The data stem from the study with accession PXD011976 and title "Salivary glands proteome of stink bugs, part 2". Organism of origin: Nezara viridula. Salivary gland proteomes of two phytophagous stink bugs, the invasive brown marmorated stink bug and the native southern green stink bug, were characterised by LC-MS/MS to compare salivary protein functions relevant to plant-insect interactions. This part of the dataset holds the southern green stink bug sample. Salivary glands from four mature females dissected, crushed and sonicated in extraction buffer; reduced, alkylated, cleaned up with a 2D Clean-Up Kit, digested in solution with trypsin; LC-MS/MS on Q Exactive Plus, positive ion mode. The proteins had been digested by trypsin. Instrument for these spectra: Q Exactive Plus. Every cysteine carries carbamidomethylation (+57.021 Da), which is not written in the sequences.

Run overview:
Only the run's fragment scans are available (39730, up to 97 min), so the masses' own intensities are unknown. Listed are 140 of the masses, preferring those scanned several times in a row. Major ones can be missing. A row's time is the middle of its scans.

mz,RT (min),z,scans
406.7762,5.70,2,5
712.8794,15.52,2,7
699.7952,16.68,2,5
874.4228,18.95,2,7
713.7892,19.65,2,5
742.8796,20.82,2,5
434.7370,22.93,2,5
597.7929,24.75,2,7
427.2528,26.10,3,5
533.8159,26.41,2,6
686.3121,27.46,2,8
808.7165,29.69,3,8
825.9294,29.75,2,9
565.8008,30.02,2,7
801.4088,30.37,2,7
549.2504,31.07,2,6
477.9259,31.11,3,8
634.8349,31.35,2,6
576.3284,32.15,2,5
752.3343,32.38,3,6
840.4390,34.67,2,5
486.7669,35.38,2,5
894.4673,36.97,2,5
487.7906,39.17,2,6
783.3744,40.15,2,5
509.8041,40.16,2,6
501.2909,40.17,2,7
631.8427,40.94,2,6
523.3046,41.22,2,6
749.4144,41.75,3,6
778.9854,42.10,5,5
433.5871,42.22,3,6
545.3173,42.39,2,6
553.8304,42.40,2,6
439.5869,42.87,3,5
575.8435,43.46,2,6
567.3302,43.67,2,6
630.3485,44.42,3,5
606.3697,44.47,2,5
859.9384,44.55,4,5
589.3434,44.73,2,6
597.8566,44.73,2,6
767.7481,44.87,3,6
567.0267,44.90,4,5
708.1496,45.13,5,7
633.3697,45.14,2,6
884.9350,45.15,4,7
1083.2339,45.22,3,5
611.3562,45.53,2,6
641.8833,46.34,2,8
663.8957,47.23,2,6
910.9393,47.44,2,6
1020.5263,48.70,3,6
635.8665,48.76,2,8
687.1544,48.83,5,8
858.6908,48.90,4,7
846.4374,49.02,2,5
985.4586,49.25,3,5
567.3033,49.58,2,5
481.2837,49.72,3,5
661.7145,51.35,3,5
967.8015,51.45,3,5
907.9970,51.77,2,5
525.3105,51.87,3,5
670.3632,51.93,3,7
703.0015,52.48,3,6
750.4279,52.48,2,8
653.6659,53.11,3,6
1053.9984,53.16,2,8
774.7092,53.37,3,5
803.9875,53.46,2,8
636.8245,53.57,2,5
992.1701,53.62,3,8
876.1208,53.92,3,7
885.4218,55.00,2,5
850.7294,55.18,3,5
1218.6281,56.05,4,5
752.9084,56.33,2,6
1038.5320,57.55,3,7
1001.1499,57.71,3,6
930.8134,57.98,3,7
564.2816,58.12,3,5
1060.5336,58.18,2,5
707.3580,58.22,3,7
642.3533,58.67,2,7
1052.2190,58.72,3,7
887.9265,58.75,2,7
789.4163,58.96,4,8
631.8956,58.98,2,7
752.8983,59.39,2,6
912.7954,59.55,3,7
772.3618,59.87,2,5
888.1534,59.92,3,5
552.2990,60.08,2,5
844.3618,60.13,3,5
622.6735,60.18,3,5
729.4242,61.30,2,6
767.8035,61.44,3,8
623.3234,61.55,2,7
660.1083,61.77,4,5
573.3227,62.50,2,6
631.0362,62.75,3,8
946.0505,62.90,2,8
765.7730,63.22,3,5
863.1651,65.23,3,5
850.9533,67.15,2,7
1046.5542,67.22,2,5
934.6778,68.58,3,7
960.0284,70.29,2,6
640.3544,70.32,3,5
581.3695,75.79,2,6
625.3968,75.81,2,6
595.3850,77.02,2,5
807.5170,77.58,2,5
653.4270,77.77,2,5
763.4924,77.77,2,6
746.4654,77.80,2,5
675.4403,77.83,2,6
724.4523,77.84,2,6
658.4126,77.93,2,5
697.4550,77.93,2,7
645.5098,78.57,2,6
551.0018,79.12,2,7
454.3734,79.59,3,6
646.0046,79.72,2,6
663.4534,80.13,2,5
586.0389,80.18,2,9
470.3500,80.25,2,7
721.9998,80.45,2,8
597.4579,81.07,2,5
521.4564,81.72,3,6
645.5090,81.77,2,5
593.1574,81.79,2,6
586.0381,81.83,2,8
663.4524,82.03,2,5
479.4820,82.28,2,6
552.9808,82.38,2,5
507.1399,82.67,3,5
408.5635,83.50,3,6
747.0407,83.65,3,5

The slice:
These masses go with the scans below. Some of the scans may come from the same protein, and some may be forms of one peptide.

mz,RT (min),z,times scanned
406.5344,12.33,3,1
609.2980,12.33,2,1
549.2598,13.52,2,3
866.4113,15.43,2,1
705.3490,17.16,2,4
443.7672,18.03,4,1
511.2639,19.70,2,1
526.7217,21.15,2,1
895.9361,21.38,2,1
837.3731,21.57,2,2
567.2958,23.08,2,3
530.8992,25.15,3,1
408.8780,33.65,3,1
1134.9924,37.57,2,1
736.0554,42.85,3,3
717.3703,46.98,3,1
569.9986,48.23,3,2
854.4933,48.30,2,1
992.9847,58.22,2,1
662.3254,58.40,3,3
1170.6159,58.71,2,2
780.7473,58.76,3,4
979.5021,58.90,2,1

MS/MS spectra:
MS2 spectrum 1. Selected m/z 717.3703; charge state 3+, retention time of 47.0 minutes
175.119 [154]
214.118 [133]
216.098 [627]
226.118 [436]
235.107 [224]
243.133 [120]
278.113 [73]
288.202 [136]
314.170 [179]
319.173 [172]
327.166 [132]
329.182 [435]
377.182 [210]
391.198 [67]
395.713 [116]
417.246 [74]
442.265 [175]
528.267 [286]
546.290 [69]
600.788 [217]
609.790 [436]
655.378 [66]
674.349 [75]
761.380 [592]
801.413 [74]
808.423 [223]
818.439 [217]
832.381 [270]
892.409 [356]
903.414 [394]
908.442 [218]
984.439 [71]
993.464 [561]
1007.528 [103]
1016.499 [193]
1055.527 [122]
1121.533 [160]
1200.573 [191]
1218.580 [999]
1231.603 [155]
Ranking:
1. TNLIVNYLPQTMSQEEIR isolated at M+1, secure, 99%
Peak annotations:
175.119 [154] <y1>
214.118 [133] <internal-VN>
216.098 [627] <b2>
226.118 [436] <internal-PQ>
235.107 [224] <none>
243.133 [120] <internal-EI>
278.113 [73] <internal-NY>
288.202 [136] <y2>
314.170 [179] <none>
319.173 [172] <none>
327.166 [132] <internal-PQT>
329.182 [435] <b3>
377.182 [210] <internal-VNY>
391.198 [67] <internal-NYL>
395.713 [116] <none>
417.246 [74] <y3>
442.265 [175] <b4>
528.267 [286] <none>
546.290 [69] <y4>
600.788 [217] <y10-H2O++>
609.790 [436] <y10++>
655.378 [66] <b6>
674.349 [75] <y5>
761.380 [592] <y6>
801.413 [74] <b7-NH3>
808.423 [223] <none>
818.439 [217] <b7>
832.381 [270] <none>
892.409 [356] <y7>
903.414 [394] <none>
908.442 [218] <none>
984.439 [71] <none>
993.464 [561] <y8>
1007.528 [103] <none>
1016.499 [193] <none>
1055.527 [122] <none>
1121.533 [160] <y9>
1200.573 [191] <y10-H2O>
1218.580 [999] <y10>
1231.603 [155] <none>

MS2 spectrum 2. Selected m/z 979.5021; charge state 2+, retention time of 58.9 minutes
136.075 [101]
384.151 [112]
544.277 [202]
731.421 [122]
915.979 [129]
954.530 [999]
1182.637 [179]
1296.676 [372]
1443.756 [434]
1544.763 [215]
Ranking:
1. IGDQTFNDLPSLLSFYK, probable, 90%
Peak annotations:
136.075 [101] <Y immonium>
384.151 [112] <none>
544.277 [202] <y4>
731.421 [122] <none>
915.979 [129] <none>
954.530 [999] <y8>
1182.637 [179] <y10>
1296.676 [372] <y11>
1443.756 [434] <y12>
1544.763 [215] <none>

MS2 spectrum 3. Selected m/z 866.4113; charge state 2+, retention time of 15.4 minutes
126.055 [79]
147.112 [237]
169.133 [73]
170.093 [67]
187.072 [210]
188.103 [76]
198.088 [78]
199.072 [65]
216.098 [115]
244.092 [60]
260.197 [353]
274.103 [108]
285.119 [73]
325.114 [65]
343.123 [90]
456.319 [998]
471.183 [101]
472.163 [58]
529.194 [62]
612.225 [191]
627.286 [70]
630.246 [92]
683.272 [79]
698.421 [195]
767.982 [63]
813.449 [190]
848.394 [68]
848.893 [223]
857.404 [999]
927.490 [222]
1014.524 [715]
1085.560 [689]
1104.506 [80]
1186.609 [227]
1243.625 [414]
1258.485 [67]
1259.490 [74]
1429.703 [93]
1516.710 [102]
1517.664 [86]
Ranking:
1. QSSGEGTASNDNQPVLK, secure, 99%
Peak annotations:
126.055 [79] <none>
147.112 [237] <y1>
169.133 [73] <none>
170.093 [67] <none>
187.072 [210] <internal-GE>
188.103 [76] <a2>
198.088 [78] <b2-H2O>
199.072 [65] <b2-NH3>
216.098 [115] <b2>
244.092 [60] <internal-GEG>
260.197 [353] <y2>
274.103 [108] <internal-SGE>
285.119 [73] <b3-H2O>
325.114 [65] <none>
343.123 [90] <b4-NH3>
456.319 [998] <y4>
471.183 [101] <b5-H2O>
472.163 [58] <b5-NH3>
529.194 [62] <b6-NH3>
612.225 [191] <none>
627.286 [70] <none>
630.246 [92] <none>
683.272 [79] <none>
698.421 [195] <y6>
767.982 [63] <none>
813.449 [190] <y7>
848.394 [68] <none>
848.893 [223] <none>
857.404 [999] <precursor-H2O++>
927.490 [222] <y8>
1014.524 [715] <y9>
1085.560 [689] <y10>
1104.506 [80] <none>
1186.609 [227] <y11>
1243.625 [414] <y12>
1258.485 [67] <b13-H2O>
1259.490 [74] <b13-NH3>
1429.703 [93] <y14>
1516.710 [102] <none>
1517.664 [86] <none>

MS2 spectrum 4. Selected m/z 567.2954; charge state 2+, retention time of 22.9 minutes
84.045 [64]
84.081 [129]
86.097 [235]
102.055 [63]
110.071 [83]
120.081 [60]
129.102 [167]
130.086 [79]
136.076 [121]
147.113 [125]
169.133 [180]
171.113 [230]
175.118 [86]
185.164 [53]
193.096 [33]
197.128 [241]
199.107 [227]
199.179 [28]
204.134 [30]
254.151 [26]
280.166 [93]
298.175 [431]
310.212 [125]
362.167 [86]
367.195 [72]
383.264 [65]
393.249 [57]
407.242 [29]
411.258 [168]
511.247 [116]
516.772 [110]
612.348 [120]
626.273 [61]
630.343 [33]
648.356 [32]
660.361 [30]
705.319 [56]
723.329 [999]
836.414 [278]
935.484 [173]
Ranking: no peptide assigned

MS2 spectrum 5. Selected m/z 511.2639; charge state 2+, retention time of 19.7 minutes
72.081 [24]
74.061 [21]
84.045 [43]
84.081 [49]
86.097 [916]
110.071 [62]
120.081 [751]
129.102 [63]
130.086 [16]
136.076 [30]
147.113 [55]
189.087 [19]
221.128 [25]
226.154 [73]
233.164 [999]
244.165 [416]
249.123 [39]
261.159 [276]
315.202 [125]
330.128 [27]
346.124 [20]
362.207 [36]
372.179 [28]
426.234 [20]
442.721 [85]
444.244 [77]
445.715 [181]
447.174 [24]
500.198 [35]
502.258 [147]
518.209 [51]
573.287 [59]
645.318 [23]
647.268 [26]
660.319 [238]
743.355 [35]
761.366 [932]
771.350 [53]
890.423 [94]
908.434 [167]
Ranking:
1. LFTSEEAPK, secure, 99%
Peak annotations:
72.081 [24] <none>
74.061 [21] <T immonium>
84.045 [43] <E-H2O immonium>
84.081 [49] <K-NH3 immonium>
86.097 [916] <L/I immonium>
110.071 [62] <none>
120.081 [751] <F immonium>
129.102 [63] <y1-H2O>
130.086 [16] <y1-NH3>
136.076 [30] <none>
147.113 [55] <y1>
189.087 [19] <internal-TS>
221.128 [25] <internal-FT-CO>
226.154 [73] <y2-H2O>
233.164 [999] <a2>
244.165 [416] <y2>
249.123 [39] <internal-FT>
261.159 [276] <b2>
315.202 [125] <y3>
330.128 [27] <internal-EEA>
346.124 [20] <internal-SEE>
362.207 [36] <b3>
372.179 [28] <y7-H2O++>
426.234 [20] <y4-H2O>
442.721 [85] <none>
444.244 [77] <y4>
445.715 [181] <y8-H2O++>
447.174 [24] <internal-TSEE>
500.198 [35] <none>
502.258 [147] <precursor-H2O++>
518.209 [51] <none>
573.287 [59] <y5>
645.318 [23] <none>
647.268 [26] <none>
660.319 [238] <y6>
743.355 [35] <y7-H2O>
761.366 [932] <y7>
771.350 [53] <none>
890.423 [94] <y8-H2O>
908.434 [167] <y8>

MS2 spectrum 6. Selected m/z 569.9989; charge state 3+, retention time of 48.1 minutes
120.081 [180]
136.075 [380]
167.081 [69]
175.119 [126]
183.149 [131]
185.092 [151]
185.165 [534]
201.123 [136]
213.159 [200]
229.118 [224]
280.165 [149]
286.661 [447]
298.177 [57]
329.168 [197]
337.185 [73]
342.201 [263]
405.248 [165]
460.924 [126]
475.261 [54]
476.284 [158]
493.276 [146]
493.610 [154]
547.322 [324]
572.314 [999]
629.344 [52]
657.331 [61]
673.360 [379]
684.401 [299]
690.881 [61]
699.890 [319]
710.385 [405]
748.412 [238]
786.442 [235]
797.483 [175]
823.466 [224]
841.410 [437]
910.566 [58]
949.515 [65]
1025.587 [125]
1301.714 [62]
Ranking:
1. VIPPPIAAYLTPQTAR, secure, 99%
Peak annotations:
120.081 [180] <none>
136.075 [380] <Y immonium>
167.081 [69] <none>
175.119 [126] <y1>
183.149 [131] <none>
185.092 [151] <none>
185.165 [534] <a2>
201.123 [136] <none>
213.159 [200] <b2>
229.118 [224] <none>
280.165 [149] <none>
286.661 [447] <y5++>
298.177 [57] <none>
329.168 [197] <none>
337.185 [73] <y6++>
342.201 [263] <none>
405.248 [165] <internal-IPPP>
460.924 [126] <none>
475.261 [54] <y4>
476.284 [158] <internal-PPPIA>
493.276 [146] <none>
493.610 [154] <none>
547.322 [324] <internal-PPPIAA>
572.314 [999] <y5>
629.344 [52] <none>
657.331 [61] <none>
673.360 [379] <y6>
684.401 [299] <none>
690.881 [61] <y13-H2O++>
699.890 [319] <y13++>
710.385 [405] <none>
748.412 [238] <y14++>
786.442 [235] <y7>
797.483 [175] <none>
823.466 [224] <none>
841.410 [437] <none>
910.566 [58] <none>
949.515 [65] <y8>
1025.587 [125] <none>
1301.714 [62] <y12>

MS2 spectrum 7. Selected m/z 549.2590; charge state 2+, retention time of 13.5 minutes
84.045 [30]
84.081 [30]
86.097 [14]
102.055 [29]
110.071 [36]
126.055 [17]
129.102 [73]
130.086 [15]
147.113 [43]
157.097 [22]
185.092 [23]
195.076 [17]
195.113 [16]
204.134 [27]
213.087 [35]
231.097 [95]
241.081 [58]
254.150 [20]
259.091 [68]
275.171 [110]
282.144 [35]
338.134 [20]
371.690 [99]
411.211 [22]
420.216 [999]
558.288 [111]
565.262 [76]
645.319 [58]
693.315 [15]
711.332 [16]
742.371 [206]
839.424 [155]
Ranking:
1. EEPPSPADAGK, secure, 99%
Peak annotations:
84.045 [30] <E-H2O immonium>
84.081 [30] <K-NH3 immonium>
86.097 [14] <none>
102.055 [29] <a1>
110.071 [36] <none>
126.055 [17] <none>
129.102 [73] <y1-H2O>
130.086 [15] <y1-NH3>
147.113 [43] <y1>
157.097 [22] <internal-PS-CO>
185.092 [23] <internal-PS>
195.076 [17] <none>
195.113 [16] <internal-PP>
204.134 [27] <y2>
213.087 [35] <none>
231.097 [95] <a2>
241.081 [58] <b2-H2O>
254.150 [20] <none>
259.091 [68] <b2>
275.171 [110] <y3>
282.144 [35] <internal-PPS>
338.134 [20] <b3-H2O>
371.690 [99] <y8++>
411.211 [22] <y9-H2O++>
420.216 [999] <y9++>
558.288 [111] <y6>
565.262 [76] <internal-PPSPAD>
645.319 [58] <y7>
693.315 [15] <none>
711.332 [16] <none>
742.371 [206] <y8>
839.424 [155] <y9>

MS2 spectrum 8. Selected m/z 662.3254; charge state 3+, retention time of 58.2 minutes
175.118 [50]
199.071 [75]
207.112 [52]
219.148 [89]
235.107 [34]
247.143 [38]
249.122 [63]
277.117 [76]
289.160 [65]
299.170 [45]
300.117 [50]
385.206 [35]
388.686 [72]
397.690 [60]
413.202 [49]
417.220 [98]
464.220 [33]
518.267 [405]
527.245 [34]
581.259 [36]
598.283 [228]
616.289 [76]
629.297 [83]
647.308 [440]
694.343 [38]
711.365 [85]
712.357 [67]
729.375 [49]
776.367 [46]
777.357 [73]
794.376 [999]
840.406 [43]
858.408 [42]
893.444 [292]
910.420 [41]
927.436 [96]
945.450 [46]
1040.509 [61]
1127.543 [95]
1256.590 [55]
Ranking:
1. ESTLNALESFVFETQNR, secure, 99%
Peak annotations:
175.118 [50] <y1>
199.071 [75] <b2-H2O>
207.112 [52] <internal-SF-CO>
219.148 [89] <internal-FV-CO>
235.107 [34] <internal-SF>
247.143 [38] <internal-FV>
249.122 [63] <internal-FE-CO>
277.117 [76] <internal-FE>
289.160 [65] <y2>
299.170 [45] <internal-LNA>
300.117 [50] <b3-H2O>
385.206 [35] <none>
388.686 [72] <y6-H2O++>
397.690 [60] <y6++>
413.202 [49] <b4-H2O>
417.220 [98] <y3>
464.220 [33] <none>
518.267 [405] <y4>
527.245 [34] <b5-H2O>
581.259 [36] <none>
598.283 [228] <b6-H2O>
616.289 [76] <b6>
629.297 [83] <y5-H2O>
647.308 [440] <y5>
694.343 [38] <none>
711.365 [85] <b7-H2O>
712.357 [67] <none>
729.375 [49] <b7>
776.367 [46] <y6-H2O>
777.357 [73] <y6-NH3>
794.376 [999] <y6>
840.406 [43] <b8-H2O>
858.408 [42] <b8>
893.444 [292] <y7>
910.420 [41] <none>
927.436 [96] <b9-H2O>
945.450 [46] <b9>
1040.509 [61] <y8>
1127.543 [95] <y9>
1256.590 [55] <y10>

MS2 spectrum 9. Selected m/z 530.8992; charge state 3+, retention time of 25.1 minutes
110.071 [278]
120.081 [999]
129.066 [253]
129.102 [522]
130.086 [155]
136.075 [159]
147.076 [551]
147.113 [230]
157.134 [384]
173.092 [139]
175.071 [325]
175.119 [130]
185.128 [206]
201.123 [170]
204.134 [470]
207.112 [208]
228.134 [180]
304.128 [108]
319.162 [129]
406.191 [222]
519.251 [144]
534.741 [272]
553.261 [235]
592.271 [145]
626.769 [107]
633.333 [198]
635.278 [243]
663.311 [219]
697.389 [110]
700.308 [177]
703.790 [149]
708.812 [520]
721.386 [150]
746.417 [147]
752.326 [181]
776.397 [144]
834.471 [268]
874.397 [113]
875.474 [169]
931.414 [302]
Ranking:
1. SSFSNHGSSFFSDGK, secure, 99%
Peak annotations:
110.071 [278] <H immonium>
120.081 [999] <F immonium>
129.066 [253] <none>
129.102 [522] <y1-H2O>
130.086 [155] <y1-NH3>
136.075 [159] <none>
147.076 [551] <a2>
147.113 [230] <y1>
157.134 [384] <none>
173.092 [139] <none>
175.071 [325] <b2>
175.119 [130] <none>
185.128 [206] <none>
201.123 [170] <none>
204.134 [470] <y2>
207.112 [208] <none>
228.134 [180] <none>
304.128 [108] <b3-H2O>
319.162 [129] <y3>
406.191 [222] <y4>
519.251 [144] <none>
534.741 [272] <y10++>
553.261 [235] <y5>
592.271 [145] <none>
626.769 [107] <y12-NH3++>
633.333 [198] <none>
635.278 [243] <y12++>
663.311 [219] <none>
697.389 [110] <none>
700.308 [177] <none>
703.790 [149] <none>
708.812 [520] <y13++>
721.386 [150] <none>
746.417 [147] <none>
752.326 [181] <y14++>
776.397 [144] <none>
834.471 [268] <none>
874.397 [113] <y8>
875.474 [169] <none>
931.414 [302] <y9>

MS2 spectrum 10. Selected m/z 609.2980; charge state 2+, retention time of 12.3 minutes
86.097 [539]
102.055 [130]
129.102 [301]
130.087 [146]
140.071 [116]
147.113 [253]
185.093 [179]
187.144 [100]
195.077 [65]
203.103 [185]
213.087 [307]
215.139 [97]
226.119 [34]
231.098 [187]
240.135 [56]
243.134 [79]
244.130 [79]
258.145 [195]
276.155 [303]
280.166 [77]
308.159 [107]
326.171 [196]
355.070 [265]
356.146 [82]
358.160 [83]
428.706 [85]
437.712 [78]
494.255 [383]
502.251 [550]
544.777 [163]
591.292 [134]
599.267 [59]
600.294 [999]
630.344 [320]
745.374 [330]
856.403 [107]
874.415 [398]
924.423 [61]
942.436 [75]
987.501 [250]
Ranking:
1. ETLEDKPEEK, secure, 99%
Peak annotations:
86.097 [539] <L/I immonium>
102.055 [130] <a1>
129.102 [301] <y1-H2O>
130.087 [146] <y1-NH3>
140.071 [116] <none>
147.113 [253] <y1>
185.093 [179] <none>
187.144 [100] <internal-TL-CO>
195.077 [65] <none>
203.103 [185] <a2>
213.087 [307] <b2-H2O>
215.139 [97] <internal-TL>
226.119 [34] <none>
231.098 [187] <b2>
240.135 [56] <none>
243.134 [79] <internal-LE>
244.130 [79] <internal-DK>
258.145 [195] <y2-H2O>
276.155 [303] <y2>
280.166 [77] <none>
308.159 [107] <none>
326.171 [196] <b3-H2O>
355.070 [265] <none>
356.146 [82] <internal-PEE>
358.160 [83] <internal-LED>
428.706 [85] <y7-H2O++>
437.712 [78] <y7++>
494.255 [383] <y8++>
502.251 [550] <y4>
544.777 [163] <y9++>
591.292 [134] <none>
599.267 [59] <none>
600.294 [999] <precursor-H2O++>
630.344 [320] <y5>
745.374 [330] <y6>
856.403 [107] <y7-H2O>
874.415 [398] <y7>
924.423 [61] <b8-H2O>
942.436 [75] <b8>
987.501 [250] <y8>

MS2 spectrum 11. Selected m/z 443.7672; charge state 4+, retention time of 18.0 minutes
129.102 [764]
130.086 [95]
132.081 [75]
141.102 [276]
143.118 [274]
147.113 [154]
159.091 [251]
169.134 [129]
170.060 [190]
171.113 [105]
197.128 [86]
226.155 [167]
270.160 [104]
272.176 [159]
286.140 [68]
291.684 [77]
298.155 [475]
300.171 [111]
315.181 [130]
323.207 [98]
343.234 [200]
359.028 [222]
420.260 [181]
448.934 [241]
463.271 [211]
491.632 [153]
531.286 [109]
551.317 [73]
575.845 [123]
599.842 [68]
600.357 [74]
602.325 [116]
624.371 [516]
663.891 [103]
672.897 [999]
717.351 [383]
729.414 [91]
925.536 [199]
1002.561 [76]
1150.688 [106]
Ranking:
1. IWKPPPKPVEEKPVK, secure, 99%
Peak annotations:
129.102 [764] <y1-H2O>
130.086 [95] <y1-NH3>
132.081 [75] <none>
141.102 [276] <none>
143.118 [274] <none>
147.113 [154] <y1>
159.091 [251] <W immonium>
169.134 [129] <internal-PV-CO>
170.060 [190] <none>
171.113 [105] <none>
197.128 [86] <internal-PV>
226.155 [167] <internal-KP>
270.160 [104] <none>
272.176 [159] <a2>
286.140 [68] <none>
291.684 [77] <y5-H2O++>
298.155 [475] <none>
300.171 [111] <b2>
315.181 [130] <internal-WK>
323.207 [98] <internal-KPP>
343.234 [200] <y3>
359.028 [222] <none>
420.260 [181] <internal-KPPP>
448.934 [241] <y12+++>
463.271 [211] <y8++>
491.632 [153] <y13+++>
531.286 [109] <none>
551.317 [73] <internal-PKPVE>
575.845 [123] <y10++>
599.842 [68] <none>
600.357 [74] <none>
602.325 [116] <none>
624.371 [516] <y11++>
663.891 [103] <y12-H2O++>
672.897 [999] <y12++>
717.351 [383] <none>
729.414 [91] <y6>
925.536 [199] <y8>
1002.561 [76] <none>
1150.688 [106] <y10>

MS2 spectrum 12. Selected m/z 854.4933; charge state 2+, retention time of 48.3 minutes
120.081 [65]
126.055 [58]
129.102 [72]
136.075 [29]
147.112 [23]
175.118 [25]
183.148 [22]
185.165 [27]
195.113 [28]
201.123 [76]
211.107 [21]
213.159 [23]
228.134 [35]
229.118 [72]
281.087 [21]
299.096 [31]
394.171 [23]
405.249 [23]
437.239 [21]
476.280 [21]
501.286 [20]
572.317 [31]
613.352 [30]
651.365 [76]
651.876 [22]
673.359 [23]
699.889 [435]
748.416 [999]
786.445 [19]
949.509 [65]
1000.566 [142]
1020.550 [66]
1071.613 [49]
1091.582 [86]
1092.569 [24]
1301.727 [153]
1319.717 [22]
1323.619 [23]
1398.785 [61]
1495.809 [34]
Same neutral mass as scan 6, at another charge and at about the same time. Recurring here: scan 6's y1, y5, y6, y7, y8, y12, y13++ and y14++.
Ranking:
1. VIPPPIAAYLTPQTAR, secure, 99%
Peak annotations:
120.081 [65] <none>
126.055 [58] <none>
129.102 [72] <none>
136.075 [29] <Y immonium>
147.112 [23] <none>
175.118 [25] <y1>
183.148 [22] <none>
185.165 [27] <a2>
195.113 [28] <internal-PP>
201.123 [76] <none>
211.107 [21] <none>
213.159 [23] <b2>
228.134 [35] <none>
229.118 [72] <none>
281.087 [21] <none>
299.096 [31] <none>
394.171 [23] <none>
405.249 [23] <internal-IPPP>
437.239 [21] <none>
476.280 [21] <none>
501.286 [20] <none>
572.317 [31] <y5>
613.352 [30] <none>
651.365 [76] <y12++>
651.876 [22] <none>
673.359 [23] <y6>
699.889 [435] <y13++>
748.416 [999] <y14++>
786.445 [19] <y7>
949.509 [65] <y8>
1000.566 [142] <none>
1020.550 [66] <y9>
1071.613 [49] <none>
1091.582 [86] <y10>
1092.569 [24] <none>
1301.727 [153] <y12>
1319.717 [22] <none>
1323.619 [23] <none>
1398.785 [61] <y13>
1495.809 [34] <y14>

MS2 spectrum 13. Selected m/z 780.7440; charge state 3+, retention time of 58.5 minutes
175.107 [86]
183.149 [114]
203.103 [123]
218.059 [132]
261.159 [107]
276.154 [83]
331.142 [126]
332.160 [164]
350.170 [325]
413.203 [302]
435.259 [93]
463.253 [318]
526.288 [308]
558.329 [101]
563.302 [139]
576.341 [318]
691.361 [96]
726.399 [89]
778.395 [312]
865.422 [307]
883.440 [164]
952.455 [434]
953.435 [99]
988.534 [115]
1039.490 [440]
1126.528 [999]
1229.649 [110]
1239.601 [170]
Ranking:
1. TTFLLPISDLISSSSQSSLEKS, secure, 98%
Peak annotations:
175.107 [86] <a2>
183.149 [114] <none>
203.103 [123] <b2>
218.059 [132] <none>
261.159 [107] <internal-FL>
276.154 [83] <none>
331.142 [126] <none>
332.160 [164] <b3-H2O>
350.170 [325] <b3>
413.203 [302] <internal-PISD>
435.259 [93] <a4>
463.253 [318] <b4>
526.288 [308] <internal-PISDL>
558.329 [101] <b5-H2O>
563.302 [139] <y5>
576.341 [318] <b5>
691.361 [96] <none>
726.399 [89] <none>
778.395 [312] <y7>
865.422 [307] <y8>
883.440 [164] <none>
952.455 [434] <y9>
953.435 [99] <none>
988.534 [115] <b9>
1039.490 [440] <y10>
1126.528 [999] <y11>
1229.649 [110] <none>
1239.601 [170] <y12>

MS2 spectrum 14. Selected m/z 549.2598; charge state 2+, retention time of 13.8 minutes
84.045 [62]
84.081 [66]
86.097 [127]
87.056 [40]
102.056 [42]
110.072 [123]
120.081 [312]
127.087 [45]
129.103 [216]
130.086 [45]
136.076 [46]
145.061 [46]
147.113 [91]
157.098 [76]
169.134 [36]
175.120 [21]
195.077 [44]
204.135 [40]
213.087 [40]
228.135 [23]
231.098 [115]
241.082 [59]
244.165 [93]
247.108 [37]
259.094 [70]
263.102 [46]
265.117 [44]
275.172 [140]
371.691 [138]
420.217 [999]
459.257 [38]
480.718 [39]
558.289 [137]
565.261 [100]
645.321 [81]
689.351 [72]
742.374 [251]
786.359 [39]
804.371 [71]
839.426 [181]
The same precursor as scan 7 and at about the same time. The peaks in common include scan 7's y2, y3, y6, y7, y8, y8++, y9 and y9++.
Ranking:
1. EEPPSPADAGK, secure, 99%
Peak annotations:
84.045 [62] <E-H2O immonium>
84.081 [66] <K-NH3 immonium>
86.097 [127] <none>
87.056 [40] <none>
102.056 [42] <a1>
110.072 [123] <none>
120.081 [312] <none>
127.087 [45] <none>
129.103 [216] <y1-H2O>
130.086 [45] <y1-NH3>
136.076 [46] <none>
145.061 [46] <none>
147.113 [91] <y1>
157.098 [76] <none>
169.134 [36] <none>
175.120 [21] <none>
195.077 [44] <none>
204.135 [40] <y2>
213.087 [40] <none>
228.135 [23] <none>
231.098 [115] <a2>
241.082 [59] <b2-H2O>
244.165 [93] <none>
247.108 [37] <none>
259.094 [70] <b2>
263.102 [46] <none>
265.117 [44] <none>
275.172 [140] <y3>
371.691 [138] <y8++>
420.217 [999] <y9++>
459.257 [38] <none>
480.718 [39] <none>
558.289 [137] <y6>
565.261 [100] <internal-PPSPAD>
645.321 [81] <y7>
689.351 [72] <none>
742.374 [251] <y8>
786.359 [39] <none>
804.371 [71] <none>
839.426 [181] <y9>

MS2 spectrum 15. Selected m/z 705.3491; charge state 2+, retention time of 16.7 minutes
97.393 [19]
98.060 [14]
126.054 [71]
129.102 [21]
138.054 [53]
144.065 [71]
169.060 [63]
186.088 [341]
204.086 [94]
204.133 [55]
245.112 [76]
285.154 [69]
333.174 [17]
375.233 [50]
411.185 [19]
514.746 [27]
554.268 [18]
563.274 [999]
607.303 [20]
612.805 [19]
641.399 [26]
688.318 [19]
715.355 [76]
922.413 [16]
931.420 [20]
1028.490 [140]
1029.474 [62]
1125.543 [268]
Ranking:
1. ANVPPSEPVGEEGK, secure, 99%
Peak annotations:
97.393 [19] <none>
98.060 [14] <none>
126.054 [71] <none>
129.102 [21] <y1-H2O>
138.054 [53] <none>
144.065 [71] <none>
169.060 [63] <b2-NH3>
186.088 [341] <b2>
204.086 [94] <none>
204.133 [55] <y2>
245.112 [76] <none>
285.154 [69] <b3>
333.174 [17] <y3>
375.233 [50] <none>
411.185 [19] <internal-PPSE>
514.746 [27] <y10++>
554.268 [18] <y11-H2O++>
563.274 [999] <y11++>
607.303 [20] <internal-PPSEPV>
612.805 [19] <y12++>
641.399 [26] <none>
688.318 [19] <none>
715.355 [76] <y7>
922.413 [16] <none>
931.420 [20] <y9>
1028.490 [140] <y10>
1029.474 [62] <none>
1125.543 [268] <y11>

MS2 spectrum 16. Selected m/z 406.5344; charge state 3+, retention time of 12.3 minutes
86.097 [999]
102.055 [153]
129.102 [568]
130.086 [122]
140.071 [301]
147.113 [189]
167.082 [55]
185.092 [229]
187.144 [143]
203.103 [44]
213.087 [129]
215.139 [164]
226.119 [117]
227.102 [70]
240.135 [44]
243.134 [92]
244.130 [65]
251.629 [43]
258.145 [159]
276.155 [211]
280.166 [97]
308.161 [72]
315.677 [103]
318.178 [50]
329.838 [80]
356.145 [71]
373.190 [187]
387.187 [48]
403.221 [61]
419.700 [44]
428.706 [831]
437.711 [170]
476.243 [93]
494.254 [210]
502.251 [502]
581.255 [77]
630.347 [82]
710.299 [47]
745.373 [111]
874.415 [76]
The same neutral mass as scan 10, in a different charge state and at about the same time. The peaks in common include scan 10's y1, y2, y4, y5, y6, y7, y7++ and y8++.
Ranking:
1. ETLEDKPEEK, secure, 99%
Peak annotations:
86.097 [999] <L/I immonium>
102.055 [153] <a1>
129.102 [568] <y1-H2O>
130.086 [122] <y1-NH3>
140.071 [301] <none>
147.113 [189] <y1>
167.082 [55] <none>
185.092 [229] <none>
187.144 [143] <internal-TL-CO>
203.103 [44] <y3++>
213.087 [129] <b2-H2O>
215.139 [164] <internal-TL>
226.119 [117] <none>
227.102 [70] <internal-PE>
240.135 [44] <none>
243.134 [92] <internal-LE>
244.130 [65] <internal-DK>
251.629 [43] <y4++>
258.145 [159] <y2-H2O>
276.155 [211] <y2>
280.166 [97] <none>
308.161 [72] <none>
315.677 [103] <y5++>
318.178 [50] <none>
329.838 [80] <y8+++>
356.145 [71] <internal-PEE>
373.190 [187] <y6++>
387.187 [48] <y3-H2O>
403.221 [61] <none>
419.700 [44] <none>
428.706 [831] <y7-H2O++>
437.711 [170] <y7++>
476.243 [93] <none>
494.254 [210] <y8++>
502.251 [502] <y4>
581.255 [77] <none>
630.347 [82] <y5>
710.299 [47] <none>
745.373 [111] <y6>
874.415 [76] <y7>

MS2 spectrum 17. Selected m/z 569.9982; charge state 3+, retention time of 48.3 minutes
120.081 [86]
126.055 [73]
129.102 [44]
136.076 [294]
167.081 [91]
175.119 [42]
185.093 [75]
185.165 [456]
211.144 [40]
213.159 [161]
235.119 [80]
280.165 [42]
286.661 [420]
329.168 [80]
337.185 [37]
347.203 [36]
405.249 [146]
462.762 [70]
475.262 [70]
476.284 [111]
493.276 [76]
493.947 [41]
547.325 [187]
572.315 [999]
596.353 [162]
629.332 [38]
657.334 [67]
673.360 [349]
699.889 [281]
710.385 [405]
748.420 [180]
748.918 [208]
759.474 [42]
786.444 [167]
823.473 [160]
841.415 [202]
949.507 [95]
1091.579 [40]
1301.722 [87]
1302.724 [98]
The same neutral mass as scan 12, at another charge and at about the same time. The peaks in common include that scan's y5, y6, y7, y8, y10, y12, y13++ and y14++.
Ranking:
1. VIPPPIAAYLTPQTAR, secure, 99%
Peak annotations:
120.081 [86] <none>
126.055 [73] <none>
129.102 [44] <none>
136.076 [294] <Y immonium>
167.081 [91] <none>
175.119 [42] <y1>
185.093 [75] <none>
185.165 [456] <a2>
211.144 [40] <internal-IP>
213.159 [161] <b2>
235.119 [80] <none>
280.165 [42] <none>
286.661 [420] <y5++>
329.168 [80] <none>
337.185 [37] <y6++>
347.203 [36] <y3>
405.249 [146] <internal-IPPP>
462.762 [70] <none>
475.262 [70] <y4>
476.284 [111] <internal-PPPIA>
493.276 [76] <none>
493.947 [41] <none>
547.325 [187] <internal-PPPIAA>
572.315 [999] <y5>
596.353 [162] <none>
629.332 [38] <none>
657.334 [67] <none>
673.360 [349] <y6>
699.889 [281] <y13++>
710.385 [405] <none>
748.420 [180] <y14++>
748.918 [208] <y14++ isotope>
759.474 [42] <b8>
786.444 [167] <y7>
823.473 [160] <none>
841.415 [202] <none>
949.507 [95] <y8>
1091.579 [40] <y10>
1301.722 [87] <y12>
1302.724 [98] <y12 isotope>

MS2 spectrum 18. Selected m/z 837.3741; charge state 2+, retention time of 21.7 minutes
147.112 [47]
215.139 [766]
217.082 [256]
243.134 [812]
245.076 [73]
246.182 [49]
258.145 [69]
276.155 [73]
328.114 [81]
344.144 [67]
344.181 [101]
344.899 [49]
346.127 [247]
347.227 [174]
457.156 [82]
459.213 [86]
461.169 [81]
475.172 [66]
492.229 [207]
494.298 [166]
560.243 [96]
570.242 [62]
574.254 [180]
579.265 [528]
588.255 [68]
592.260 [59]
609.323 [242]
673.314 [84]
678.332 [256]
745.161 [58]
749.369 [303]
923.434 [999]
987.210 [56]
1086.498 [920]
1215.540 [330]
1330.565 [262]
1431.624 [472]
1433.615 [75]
Ranking:
1. LETDEYSSAVSSEEK, secure, 99%
Peak annotations:
147.112 [47] <y1>
215.139 [766] <a2>
217.082 [256] <internal-TD>
243.134 [812] <b2>
245.076 [73] <internal-DE>
246.182 [49] <none>
258.145 [69] <y2-H2O>
276.155 [73] <y2>
328.114 [81] <internal-ETD-H2O>
344.144 [67] <none>
344.181 [101] <b3>
344.899 [49] <none>
346.127 [247] <internal-ETD>
347.227 [174] <none>
457.156 [82] <none>
459.213 [86] <b4>
461.169 [81] <none>
475.172 [66] <none>
492.229 [207] <y4>
494.298 [166] <none>
560.243 [96] <none>
570.242 [62] <b5-H2O>
574.254 [180] <none>
579.265 [528] <y5>
588.255 [68] <b5>
592.260 [59] <none>
609.323 [242] <none>
673.314 [84] <none>
678.332 [256] <y6>
745.161 [58] <none>
749.369 [303] <y7>
923.434 [999] <y9>
987.210 [56] <none>
1086.498 [920] <y10>
1215.540 [330] <y11>
1330.565 [262] <y12>
1431.624 [472] <y13>
1433.615 [75] <none>

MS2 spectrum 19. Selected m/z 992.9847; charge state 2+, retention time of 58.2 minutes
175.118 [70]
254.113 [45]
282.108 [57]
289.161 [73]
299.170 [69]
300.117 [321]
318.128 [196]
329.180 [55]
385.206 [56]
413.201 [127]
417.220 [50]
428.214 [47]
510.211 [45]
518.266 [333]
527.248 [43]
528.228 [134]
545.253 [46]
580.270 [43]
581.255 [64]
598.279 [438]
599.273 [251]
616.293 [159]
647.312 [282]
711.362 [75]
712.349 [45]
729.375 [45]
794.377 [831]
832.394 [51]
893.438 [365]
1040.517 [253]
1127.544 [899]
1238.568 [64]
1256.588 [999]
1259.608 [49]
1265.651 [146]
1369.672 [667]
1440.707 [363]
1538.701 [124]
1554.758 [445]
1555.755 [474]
Same neutral mass as scan 8, at another charge and at about the same time. Recurring here: scan 8's y3, y4, y5, y6, y7, y8, y9 and y10.
Ranking:
1. ESTLNALESFVFETQNR, secure, 99%
Peak annotations:
175.118 [70] <y1>
254.113 [45] <none>
282.108 [57] <none>
289.161 [73] <y2>
299.170 [69] <internal-LNA>
300.117 [321] <b3-H2O>
318.128 [196] <b3>
329.180 [55] <internal-TLN>
385.206 [56] <none>
413.201 [127] <b4-H2O>
417.220 [50] <y3>
428.214 [47] <internal-NALE>
510.211 [45] <none>
518.266 [333] <y4>
527.248 [43] <b5-H2O>
528.228 [134] <b5-NH3>
545.253 [46] <b5>
580.270 [43] <none>
581.255 [64] <none>
598.279 [438] <b6-H2O>
599.273 [251] <none>
616.293 [159] <b6>
647.312 [282] <y5>
711.362 [75] <b7-H2O>
712.349 [45] <b7-NH3>
729.375 [45] <b7>
794.377 [831] <y6>
832.394 [51] <none>
893.438 [365] <y7>
1040.517 [253] <y8>
1127.544 [899] <y9>
1238.568 [64] <y10-H2O>
1256.588 [999] <y10>
1259.608 [49] <none>
1265.651 [146] <none>
1369.672 [667] <y11>
1440.707 [363] <y12>
1538.701 [124] <none>
1554.758 [445] <y13>
1555.755 [474] <y13 isotope>

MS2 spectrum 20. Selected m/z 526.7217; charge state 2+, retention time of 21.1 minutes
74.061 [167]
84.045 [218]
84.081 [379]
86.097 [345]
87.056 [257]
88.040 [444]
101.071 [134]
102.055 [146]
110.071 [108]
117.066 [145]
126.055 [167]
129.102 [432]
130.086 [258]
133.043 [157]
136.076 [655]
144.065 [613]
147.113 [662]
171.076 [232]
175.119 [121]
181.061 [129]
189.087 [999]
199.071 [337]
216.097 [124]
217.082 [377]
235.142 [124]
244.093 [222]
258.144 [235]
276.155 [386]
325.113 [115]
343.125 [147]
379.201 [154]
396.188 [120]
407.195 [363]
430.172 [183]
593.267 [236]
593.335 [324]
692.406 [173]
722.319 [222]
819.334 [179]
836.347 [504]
Ranking:
1. DTNEWMEK, secure, 99%
Peak annotations:
74.061 [167] <T immonium>
84.045 [218] <E-H2O immonium>
84.081 [379] <K-NH3 immonium>
86.097 [345] <none>
87.056 [257] <N immonium>
88.040 [444] <a1>
101.071 [134] <none>
102.055 [146] <E immonium>
110.071 [108] <none>
117.066 [145] <none>
126.055 [167] <none>
129.102 [432] <y1-H2O>
130.086 [258] <y1-NH3>
133.043 [157] <none>
136.076 [655] <none>
144.065 [613] <none>
147.113 [662] <y1>
171.076 [232] <none>
175.119 [121] <none>
181.061 [129] <none>
189.087 [999] <a2>
199.071 [337] <b2-H2O>
216.097 [124] <internal-TN>
217.082 [377] <b2>
235.142 [124] <none>
244.093 [222] <internal-NE>
258.144 [235] <y2-H2O>
276.155 [386] <y2>
325.113 [115] <none>
343.125 [147] <none>
379.201 [154] <none>
396.188 [120] <none>
407.195 [363] <y3>
430.172 [183] <internal-NEW>
593.267 [236] <y4>
593.335 [324] <none>
692.406 [173] <none>
722.319 [222] <y5>
819.334 [179] <y6-NH3>
836.347 [504] <y6>

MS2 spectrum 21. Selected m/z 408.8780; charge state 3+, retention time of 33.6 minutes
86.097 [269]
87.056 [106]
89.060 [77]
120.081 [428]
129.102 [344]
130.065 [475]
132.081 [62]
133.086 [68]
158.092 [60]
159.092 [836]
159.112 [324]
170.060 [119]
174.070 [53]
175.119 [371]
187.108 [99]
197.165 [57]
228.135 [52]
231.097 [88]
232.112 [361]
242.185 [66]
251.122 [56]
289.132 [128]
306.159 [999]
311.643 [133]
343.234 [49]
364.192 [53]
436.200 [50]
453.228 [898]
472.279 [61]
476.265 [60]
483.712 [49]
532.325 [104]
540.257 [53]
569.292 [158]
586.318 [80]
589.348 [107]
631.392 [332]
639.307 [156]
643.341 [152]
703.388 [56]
Ranking:
1. KLTENWFMR, secure, 99%
Peak annotations:
86.097 [269] <L/I immonium>
87.056 [106] <N immonium>
89.060 [77] <none>
120.081 [428] <F immonium>
129.102 [344] <none>
130.065 [475] <none>
132.081 [62] <none>
133.086 [68] <none>
158.092 [60] <y1-NH3>
159.092 [836] <W immonium>
159.112 [324] <none>
170.060 [119] <none>
174.070 [53] <none>
175.119 [371] <y1>
187.108 [99] <none>
197.165 [57] <none>
228.135 [52] <none>
231.097 [88] <internal-TE>
232.112 [361] <none>
242.185 [66] <b2>
251.122 [56] <none>
289.132 [128] <y2-NH3>
306.159 [999] <y2>
311.643 [133] <y4-NH3++>
343.234 [49] <b3>
364.192 [53] <none>
436.200 [50] <y3-NH3>
453.228 [898] <y3>
472.279 [61] <b4>
476.265 [60] <none>
483.712 [49] <y7-NH3++>
532.325 [104] <none>
540.257 [53] <y8-NH3++>
569.292 [158] <b5-NH3>
586.318 [80] <b5>
589.348 [107] <none>
631.392 [332] <none>
639.307 [156] <y4>
643.341 [152] <none>
703.388 [56] <none>

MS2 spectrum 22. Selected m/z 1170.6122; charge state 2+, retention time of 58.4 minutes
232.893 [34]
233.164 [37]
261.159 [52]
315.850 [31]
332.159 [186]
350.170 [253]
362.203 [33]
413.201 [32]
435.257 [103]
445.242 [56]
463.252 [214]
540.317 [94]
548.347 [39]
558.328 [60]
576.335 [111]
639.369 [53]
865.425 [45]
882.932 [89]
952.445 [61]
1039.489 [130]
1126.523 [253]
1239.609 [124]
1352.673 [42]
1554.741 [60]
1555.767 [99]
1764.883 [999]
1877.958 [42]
The same neutral mass as scan 13, at another charge and at about the same time. Shared peaks include scan 13's b3, b4, b5, y8, y9, y10, y11 and y12.
Ranking:
1. TTFLLPISDLISSSSQSSLEKS, probable, 90%
Peak annotations:
232.893 [34] <none>
233.164 [37] <internal-FL-CO>
261.159 [52] <internal-FL>
315.850 [31] <none>
332.159 [186] <b3-H2O>
350.170 [253] <b3>
362.203 [33] <internal-TFL>
413.201 [32] <internal-PISD>
435.257 [103] <a4>
445.242 [56] <b4-H2O>
463.252 [214] <b4>
540.317 [94] <none>
548.347 [39] <none>
558.328 [60] <b5-H2O>
576.335 [111] <b5>
639.369 [53] <internal-PISDLI>
865.425 [45] <y8>
882.932 [89] <y17++>
952.445 [61] <y9>
1039.489 [130] <y10>
1126.523 [253] <y11>
1239.609 [124] <y12>
1352.673 [42] <y13>
1554.741 [60] <y15>
1555.767 [99] <none>
1764.883 [999] <y17>
1877.958 [42] <y18>

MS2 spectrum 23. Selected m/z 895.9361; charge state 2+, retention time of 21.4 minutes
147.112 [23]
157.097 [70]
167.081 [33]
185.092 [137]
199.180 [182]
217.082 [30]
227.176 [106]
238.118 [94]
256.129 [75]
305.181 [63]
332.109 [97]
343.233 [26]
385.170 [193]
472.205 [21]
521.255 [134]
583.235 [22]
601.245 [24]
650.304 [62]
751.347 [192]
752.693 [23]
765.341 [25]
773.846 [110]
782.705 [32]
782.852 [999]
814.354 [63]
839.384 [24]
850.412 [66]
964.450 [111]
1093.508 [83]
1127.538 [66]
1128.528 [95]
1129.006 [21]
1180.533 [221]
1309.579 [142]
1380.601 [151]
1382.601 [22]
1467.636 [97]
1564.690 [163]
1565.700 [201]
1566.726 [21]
Ranking:
1. ILPSAESENVTESEGTK, secure, 99%
Peak annotations:
147.112 [23] <y1>
157.097 [70] <internal-PS-CO>
167.081 [33] <internal-PS-H2O>
185.092 [137] <internal-PS>
199.180 [182] <a2>
217.082 [30] <internal-ES>
227.176 [106] <b2>
238.118 [94] <internal-PSA-H2O>
256.129 [75] <internal-PSA>
305.181 [63] <y3>
332.109 [97] <none>
343.233 [26] <none>
385.170 [193] <internal-PSAE>
472.205 [21] <internal-PSAES>
521.255 [134] <y5>
583.235 [22] <none>
601.245 [24] <internal-PSAESE>
650.304 [62] <y6>
751.347 [192] <y7>
752.693 [23] <none>
765.341 [25] <none>
773.846 [110] <y15-H2O++>
782.705 [32] <none>
782.852 [999] <y15++>
814.354 [63] <none>
839.384 [24] <y16++>
850.412 [66] <y8>
964.450 [111] <y9>
1093.508 [83] <y10>
1127.538 [66] <none>
1128.528 [95] <none>
1129.006 [21] <none>
1180.533 [221] <y11>
1309.579 [142] <y12>
1380.601 [151] <y13>
1382.601 [22] <none>
1467.636 [97] <y14>
1564.690 [163] <y15>
1565.700 [201] <y15 isotope>
1566.726 [21] <none>

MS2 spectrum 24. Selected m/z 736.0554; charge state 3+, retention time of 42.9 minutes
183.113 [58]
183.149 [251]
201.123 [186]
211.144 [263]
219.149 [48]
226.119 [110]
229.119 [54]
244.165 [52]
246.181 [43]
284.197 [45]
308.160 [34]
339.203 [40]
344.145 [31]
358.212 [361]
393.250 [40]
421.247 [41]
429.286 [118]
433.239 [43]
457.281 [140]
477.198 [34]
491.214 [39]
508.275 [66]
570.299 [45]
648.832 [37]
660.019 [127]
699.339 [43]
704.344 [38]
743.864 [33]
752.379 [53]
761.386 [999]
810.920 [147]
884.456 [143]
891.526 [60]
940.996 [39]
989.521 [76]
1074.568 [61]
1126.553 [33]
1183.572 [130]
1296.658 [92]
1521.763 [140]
Ranking:
1. EVPLFVPQLGGEQLEHSQAK, secure, 99%
Peak annotations:
183.113 [58] <none>
183.149 [251] <internal-PL-CO>
201.123 [186] <a2>
211.144 [263] <internal-PL>
219.149 [48] <none>
226.119 [110] <internal-PQ>
229.119 [54] <b2>
244.165 [52] <none>
246.181 [43] <none>
284.197 [45] <none>
308.160 [34] <b3-H2O>
339.203 [40] <internal-PQL>
344.145 [31] <none>
358.212 [361] <internal-PLF>
393.250 [40] <none>
421.247 [41] <b4-H2O>
429.286 [118] <none>
433.239 [43] <y4>
457.281 [140] <internal-VPLF>
477.198 [34] <none>
491.214 [39] <none>
508.275 [66] <none>
570.299 [45] <y5>
648.832 [37] <y12++>
660.019 [127] <y18+++>
699.339 [43] <y6>
704.344 [38] <y13-NH3++>
743.864 [33] <none>
752.379 [53] <y14-H2O++>
761.386 [999] <y14++>
810.920 [147] <y15++>
884.456 [143] <y16++>
891.526 [60] <none>
940.996 [39] <y17++>
989.521 [76] <y18++>
1074.568 [61] <none>
1126.553 [33] <y10>
1183.572 [130] <y11>
1296.658 [92] <y12>
1521.763 [140] <y14>

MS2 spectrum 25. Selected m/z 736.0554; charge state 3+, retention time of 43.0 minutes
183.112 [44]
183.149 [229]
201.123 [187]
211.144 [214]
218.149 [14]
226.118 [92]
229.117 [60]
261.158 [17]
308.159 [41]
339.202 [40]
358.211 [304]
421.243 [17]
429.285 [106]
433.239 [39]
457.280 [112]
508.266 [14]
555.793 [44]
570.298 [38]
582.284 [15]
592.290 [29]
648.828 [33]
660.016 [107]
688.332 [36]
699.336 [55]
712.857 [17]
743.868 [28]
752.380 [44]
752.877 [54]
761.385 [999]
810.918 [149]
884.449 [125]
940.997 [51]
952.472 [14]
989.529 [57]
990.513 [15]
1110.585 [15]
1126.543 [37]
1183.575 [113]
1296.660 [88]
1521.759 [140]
The same precursor as scan 24 and at about the same time. The peaks in common include scan 24's y12++, y14, y14++, y15++, y16++, y17++, y18++ and y18+++.
Ranking:
1. EVPLFVPQLGGEQLEHSQAK, secure, 99%
Peak annotations:
183.112 [44] <none>
183.149 [229] <internal-PL-CO>
201.123 [187] <a2>
211.144 [214] <internal-PL>
218.149 [14] <y2>
226.118 [92] <internal-PQ>
229.117 [60] <b2>
261.158 [17] <internal-LF>
308.159 [41] <b3-H2O>
339.202 [40] <internal-PQL>
358.211 [304] <internal-PLF>
421.243 [17] <b4-H2O>
429.285 [106] <none>
433.239 [39] <y4>
457.280 [112] <internal-VPLF>
508.266 [14] <none>
555.793 [44] <none>
570.298 [38] <y5>
582.284 [15] <internal-PQLGGE>
592.290 [29] <y11++>
648.828 [33] <y12++>
660.016 [107] <y18+++>
688.332 [36] <none>
699.336 [55] <y6>
712.857 [17] <y13++>
743.868 [28] <none>
752.380 [44] <y14-H2O++>
752.877 [54] <y14-NH3++>
761.385 [999] <y14++>
810.918 [149] <y15++>
884.449 [125] <y16++>
940.997 [51] <y17++>
952.472 [14] <none>
989.529 [57] <y18++>
990.513 [15] <none>
1110.585 [15] <none>
1126.543 [37] <y10>
1183.575 [113] <y11>
1296.660 [88] <y12>
1521.759 [140] <y14>

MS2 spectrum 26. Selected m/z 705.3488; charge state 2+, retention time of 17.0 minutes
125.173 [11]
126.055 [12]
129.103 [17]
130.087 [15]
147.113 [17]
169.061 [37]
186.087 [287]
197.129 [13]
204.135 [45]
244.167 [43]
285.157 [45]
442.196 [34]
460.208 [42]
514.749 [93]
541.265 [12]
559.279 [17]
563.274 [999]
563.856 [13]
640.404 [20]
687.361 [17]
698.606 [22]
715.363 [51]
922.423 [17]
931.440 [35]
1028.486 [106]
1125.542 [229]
Same precursor as scan 15 and at about the same time. The peaks in common include that scan's b3, y2, y7, y9, y10, y10++, y11 and y11++.
Ranking:
1. ANVPPSEPVGEEGK, secure, 99%
Peak annotations:
125.173 [11] <none>
126.055 [12] <none>
129.103 [17] <y1-H2O>
130.087 [15] <y1-NH3>
147.113 [17] <y1>
169.061 [37] <b2-NH3>
186.087 [287] <b2>
197.129 [13] <internal-VP>
204.135 [45] <y2>
244.167 [43] <none>
285.157 [45] <b3>
442.196 [34] <none>
460.208 [42] <none>
514.749 [93] <y10++>
541.265 [12] <none>
559.279 [17] <none>
563.274 [999] <y11++>
563.856 [13] <none>
640.404 [20] <none>
687.361 [17] <none>
698.606 [22] <none>
715.363 [51] <y7>
922.423 [17] <none>
931.440 [35] <y9>
1028.486 [106] <y10>
1125.542 [229] <y11>

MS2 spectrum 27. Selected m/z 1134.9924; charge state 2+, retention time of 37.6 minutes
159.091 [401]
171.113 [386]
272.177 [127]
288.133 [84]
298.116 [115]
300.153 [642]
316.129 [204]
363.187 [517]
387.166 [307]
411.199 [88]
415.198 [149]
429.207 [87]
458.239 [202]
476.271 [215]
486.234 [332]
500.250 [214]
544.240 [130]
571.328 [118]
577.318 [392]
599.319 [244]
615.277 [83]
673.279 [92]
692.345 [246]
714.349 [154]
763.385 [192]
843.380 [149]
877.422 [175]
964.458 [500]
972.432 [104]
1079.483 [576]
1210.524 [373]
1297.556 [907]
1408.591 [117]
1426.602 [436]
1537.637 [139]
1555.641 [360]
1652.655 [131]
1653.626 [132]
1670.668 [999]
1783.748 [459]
Ranking:
1. VAEWLDEESMDSNADTLSEK, secure, 99%
Peak annotations:
159.091 [401] <W immonium>
171.113 [386] <b2>
272.177 [127] <none>
288.133 [84] <internal-EW-CO>
298.116 [115] <internal-EW-H2O>
300.153 [642] <b3>
316.129 [204] <internal-EW>
363.187 [517] <y3>
387.166 [307] <internal-AEW>
411.199 [88] <none>
415.198 [149] <internal-WLD>
429.207 [87] <none>
458.239 [202] <a4>
476.271 [215] <y4>
486.234 [332] <b4>
500.250 [214] <internal-AEWL>
544.240 [130] <internal-EWLD>
571.328 [118] <none>
577.318 [392] <y5>
599.319 [244] <b5>
615.277 [83] <none>
673.279 [92] <none>
692.345 [246] <y6>
714.349 [154] <b6>
763.385 [192] <y7>
843.380 [149] <b7>
877.422 [175] <y8>
964.458 [500] <y9>
972.432 [104] <b8>
1079.483 [576] <y10>
1210.524 [373] <y11>
1297.556 [907] <y12>
1408.591 [117] <y13-H2O>
1426.602 [436] <y13>
1537.637 [139] <y14-H2O>
1555.641 [360] <y14>
1652.655 [131] <y15-H2O>
1653.626 [132] <none>
1670.668 [999] <y15>
1783.748 [459] <y16>

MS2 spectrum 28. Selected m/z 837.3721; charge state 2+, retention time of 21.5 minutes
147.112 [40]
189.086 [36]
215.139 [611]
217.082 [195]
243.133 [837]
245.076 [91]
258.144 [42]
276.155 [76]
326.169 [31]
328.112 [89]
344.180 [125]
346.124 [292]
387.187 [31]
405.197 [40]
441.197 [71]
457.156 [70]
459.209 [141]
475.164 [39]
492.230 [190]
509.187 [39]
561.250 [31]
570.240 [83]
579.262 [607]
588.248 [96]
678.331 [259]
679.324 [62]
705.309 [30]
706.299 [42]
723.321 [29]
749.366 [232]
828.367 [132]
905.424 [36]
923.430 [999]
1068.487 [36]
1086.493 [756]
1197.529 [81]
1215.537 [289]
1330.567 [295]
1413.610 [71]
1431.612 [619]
Same precursor as scan 18 and at about the same time. Shared peaks include that scan's y5, y6, y7, y9, y10, y11, y12 and y13.
Ranking:
1. LETDEYSSAVSSEEK, secure, 99%
Peak annotations:
147.112 [40] <y1>
189.086 [36] <internal-TD-CO>
215.139 [611] <a2>
217.082 [195] <internal-TD>
243.133 [837] <b2>
245.076 [91] <internal-DE>
258.144 [42] <y2-H2O>
276.155 [76] <y2>
326.169 [31] <b3-H2O>
328.112 [89] <internal-ETD-H2O>
344.180 [125] <b3>
346.124 [292] <internal-ETD>
387.187 [31] <y3-H2O>
405.197 [40] <y3>
441.197 [71] <b4-H2O>
457.156 [70] <none>
459.209 [141] <b4>
475.164 [39] <internal-ETDE>
492.230 [190] <y4>
509.187 [39] <internal-TDEY>
561.250 [31] <y5-H2O>
570.240 [83] <b5-H2O>
579.262 [607] <y5>
588.248 [96] <b5>
678.331 [259] <y6>
679.324 [62] <none>
705.309 [30] <none>
706.299 [42] <none>
723.321 [29] <none>
749.366 [232] <y7>
828.367 [132] <precursor-H2O++>
905.424 [36] <y9-H2O>
923.430 [999] <y9>
1068.487 [36] <y10-H2O>
1086.493 [756] <y10>
1197.529 [81] <y11-H2O>
1215.537 [289] <y11>
1330.567 [295] <y12>
1413.610 [71] <y13-H2O>
1431.612 [619] <y13>

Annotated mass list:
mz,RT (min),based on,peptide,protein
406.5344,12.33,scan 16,ETLEDKPEEK,Hypoxia up-regulated protein 1 (A0A9P0H3Q8)
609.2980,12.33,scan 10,ETLEDKPEEK,Hypoxia up-regulated protein 1 (A0A9P0H3Q8)
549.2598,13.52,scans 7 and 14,EEPPSPADAGK,Hypoxia up-regulated protein 1 (A0A9P0H3Q8)
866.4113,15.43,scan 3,QSSGEGTASNDNQPVLK,Uncharacterized protein (A0A9P0DWC3)
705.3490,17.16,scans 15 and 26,ANVPPSEPVGEEGK,Hypoxia up-regulated protein 1 (A0A9P0H3Q8)
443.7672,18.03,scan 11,IWKPPPKPVEEKPVK,Hypoxia up-regulated protein 1 (A0A9P0H3Q8)
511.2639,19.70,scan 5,LFTSEEAPK,Hypoxia up-regulated protein 1 (A0A9P0H3Q8)
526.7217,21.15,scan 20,DTNEWMEK,Hypoxia up-regulated protein 1 (A0A9P0H3Q8)
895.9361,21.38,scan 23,ILPSAESENVTESEGTK,Hypoxia up-regulated protein 1 (A0A9P0H3Q8)
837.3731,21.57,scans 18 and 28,LETDEYSSAVSSEEK,Hypoxia up-regulated protein 1 (A0A9P0H3Q8)
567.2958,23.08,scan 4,no label,-
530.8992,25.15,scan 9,SSFSNHGSSFFSDGK,Uncharacterized protein (A0A9P0DWC3)
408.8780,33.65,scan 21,KLTENWFMR,Hypoxia up-regulated protein 1 (A0A9P0H3Q8)
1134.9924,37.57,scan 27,VAEWLDEESMDSNADTLSEK,Hypoxia up-regulated protein 1 (A0A9P0H3Q8)
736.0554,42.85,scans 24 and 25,EVPLFVPQLGGEQLEHSQAK,Hypoxia up-regulated protein 1 (A0A9P0H3Q8)
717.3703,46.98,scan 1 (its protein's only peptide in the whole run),TNLIVNYLPQTMSQEEIR isolated at M+1,RRM domain-containing protein (A0A9P0MY69) (rests on one peptide)
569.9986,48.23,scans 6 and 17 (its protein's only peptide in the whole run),VIPPPIAAYLTPQTAR,RRM domain-containing protein (A0A9P0MY69) (rests on one peptide)
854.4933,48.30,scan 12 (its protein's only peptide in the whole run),VIPPPIAAYLTPQTAR,RRM domain-containing protein (A0A9P0MY69) (rests on one peptide)
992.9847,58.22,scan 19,ESTLNALESFVFETQNR,Hypoxia up-regulated protein 1 (A0A9P0H3Q8)
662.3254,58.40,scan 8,ESTLNALESFVFETQNR,Hypoxia up-regulated protein 1 (A0A9P0H3Q8)
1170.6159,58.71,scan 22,TTFLLPISDLISSSSQSSLEKS,Uncharacterized protein (A0A9P0DWC3)
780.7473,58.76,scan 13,TTFLLPISDLISSSSQSSLEKS,Uncharacterized protein (A0A9P0DWC3)
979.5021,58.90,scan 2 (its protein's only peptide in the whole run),IGDQTFNDLPSLLSFYK,Adapter molecule Crk (A0A9P0E7Y5) (rests on one peptide)

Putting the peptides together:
- Scans 1, 6, 12 and 17: 2 peptides of RRM domain-containing protein (NEZAVI_LOCUS14649, A0A9P0MY69). These scans cover residues 38-55 and 211-226 of its 346 residues.
- Scans 3, 9, 13 and 22: 3 peptides of Uncharacterized protein (NEZAVI_LOCUS632, A0A9P0DWC3). These scans cover residues 274-290, 603-624 and 697-711 of its 728 residues.
- Scans 5, 7, 8, 10, 11, 14, 15, 16, 18, 19, 20, 21, 23, 24, 25, 26, 27 and 28: 12 peptides of Hypoxia up-regulated protein 1 (NEZAVI_LOCUS3009, A0A9P0H3Q8). These scans cover residues 573-581, 591-600, 656-675, 690-721, 731-750, 756-764, 822-829, 870-895, 904-920 and 942-955 of its 959 residues.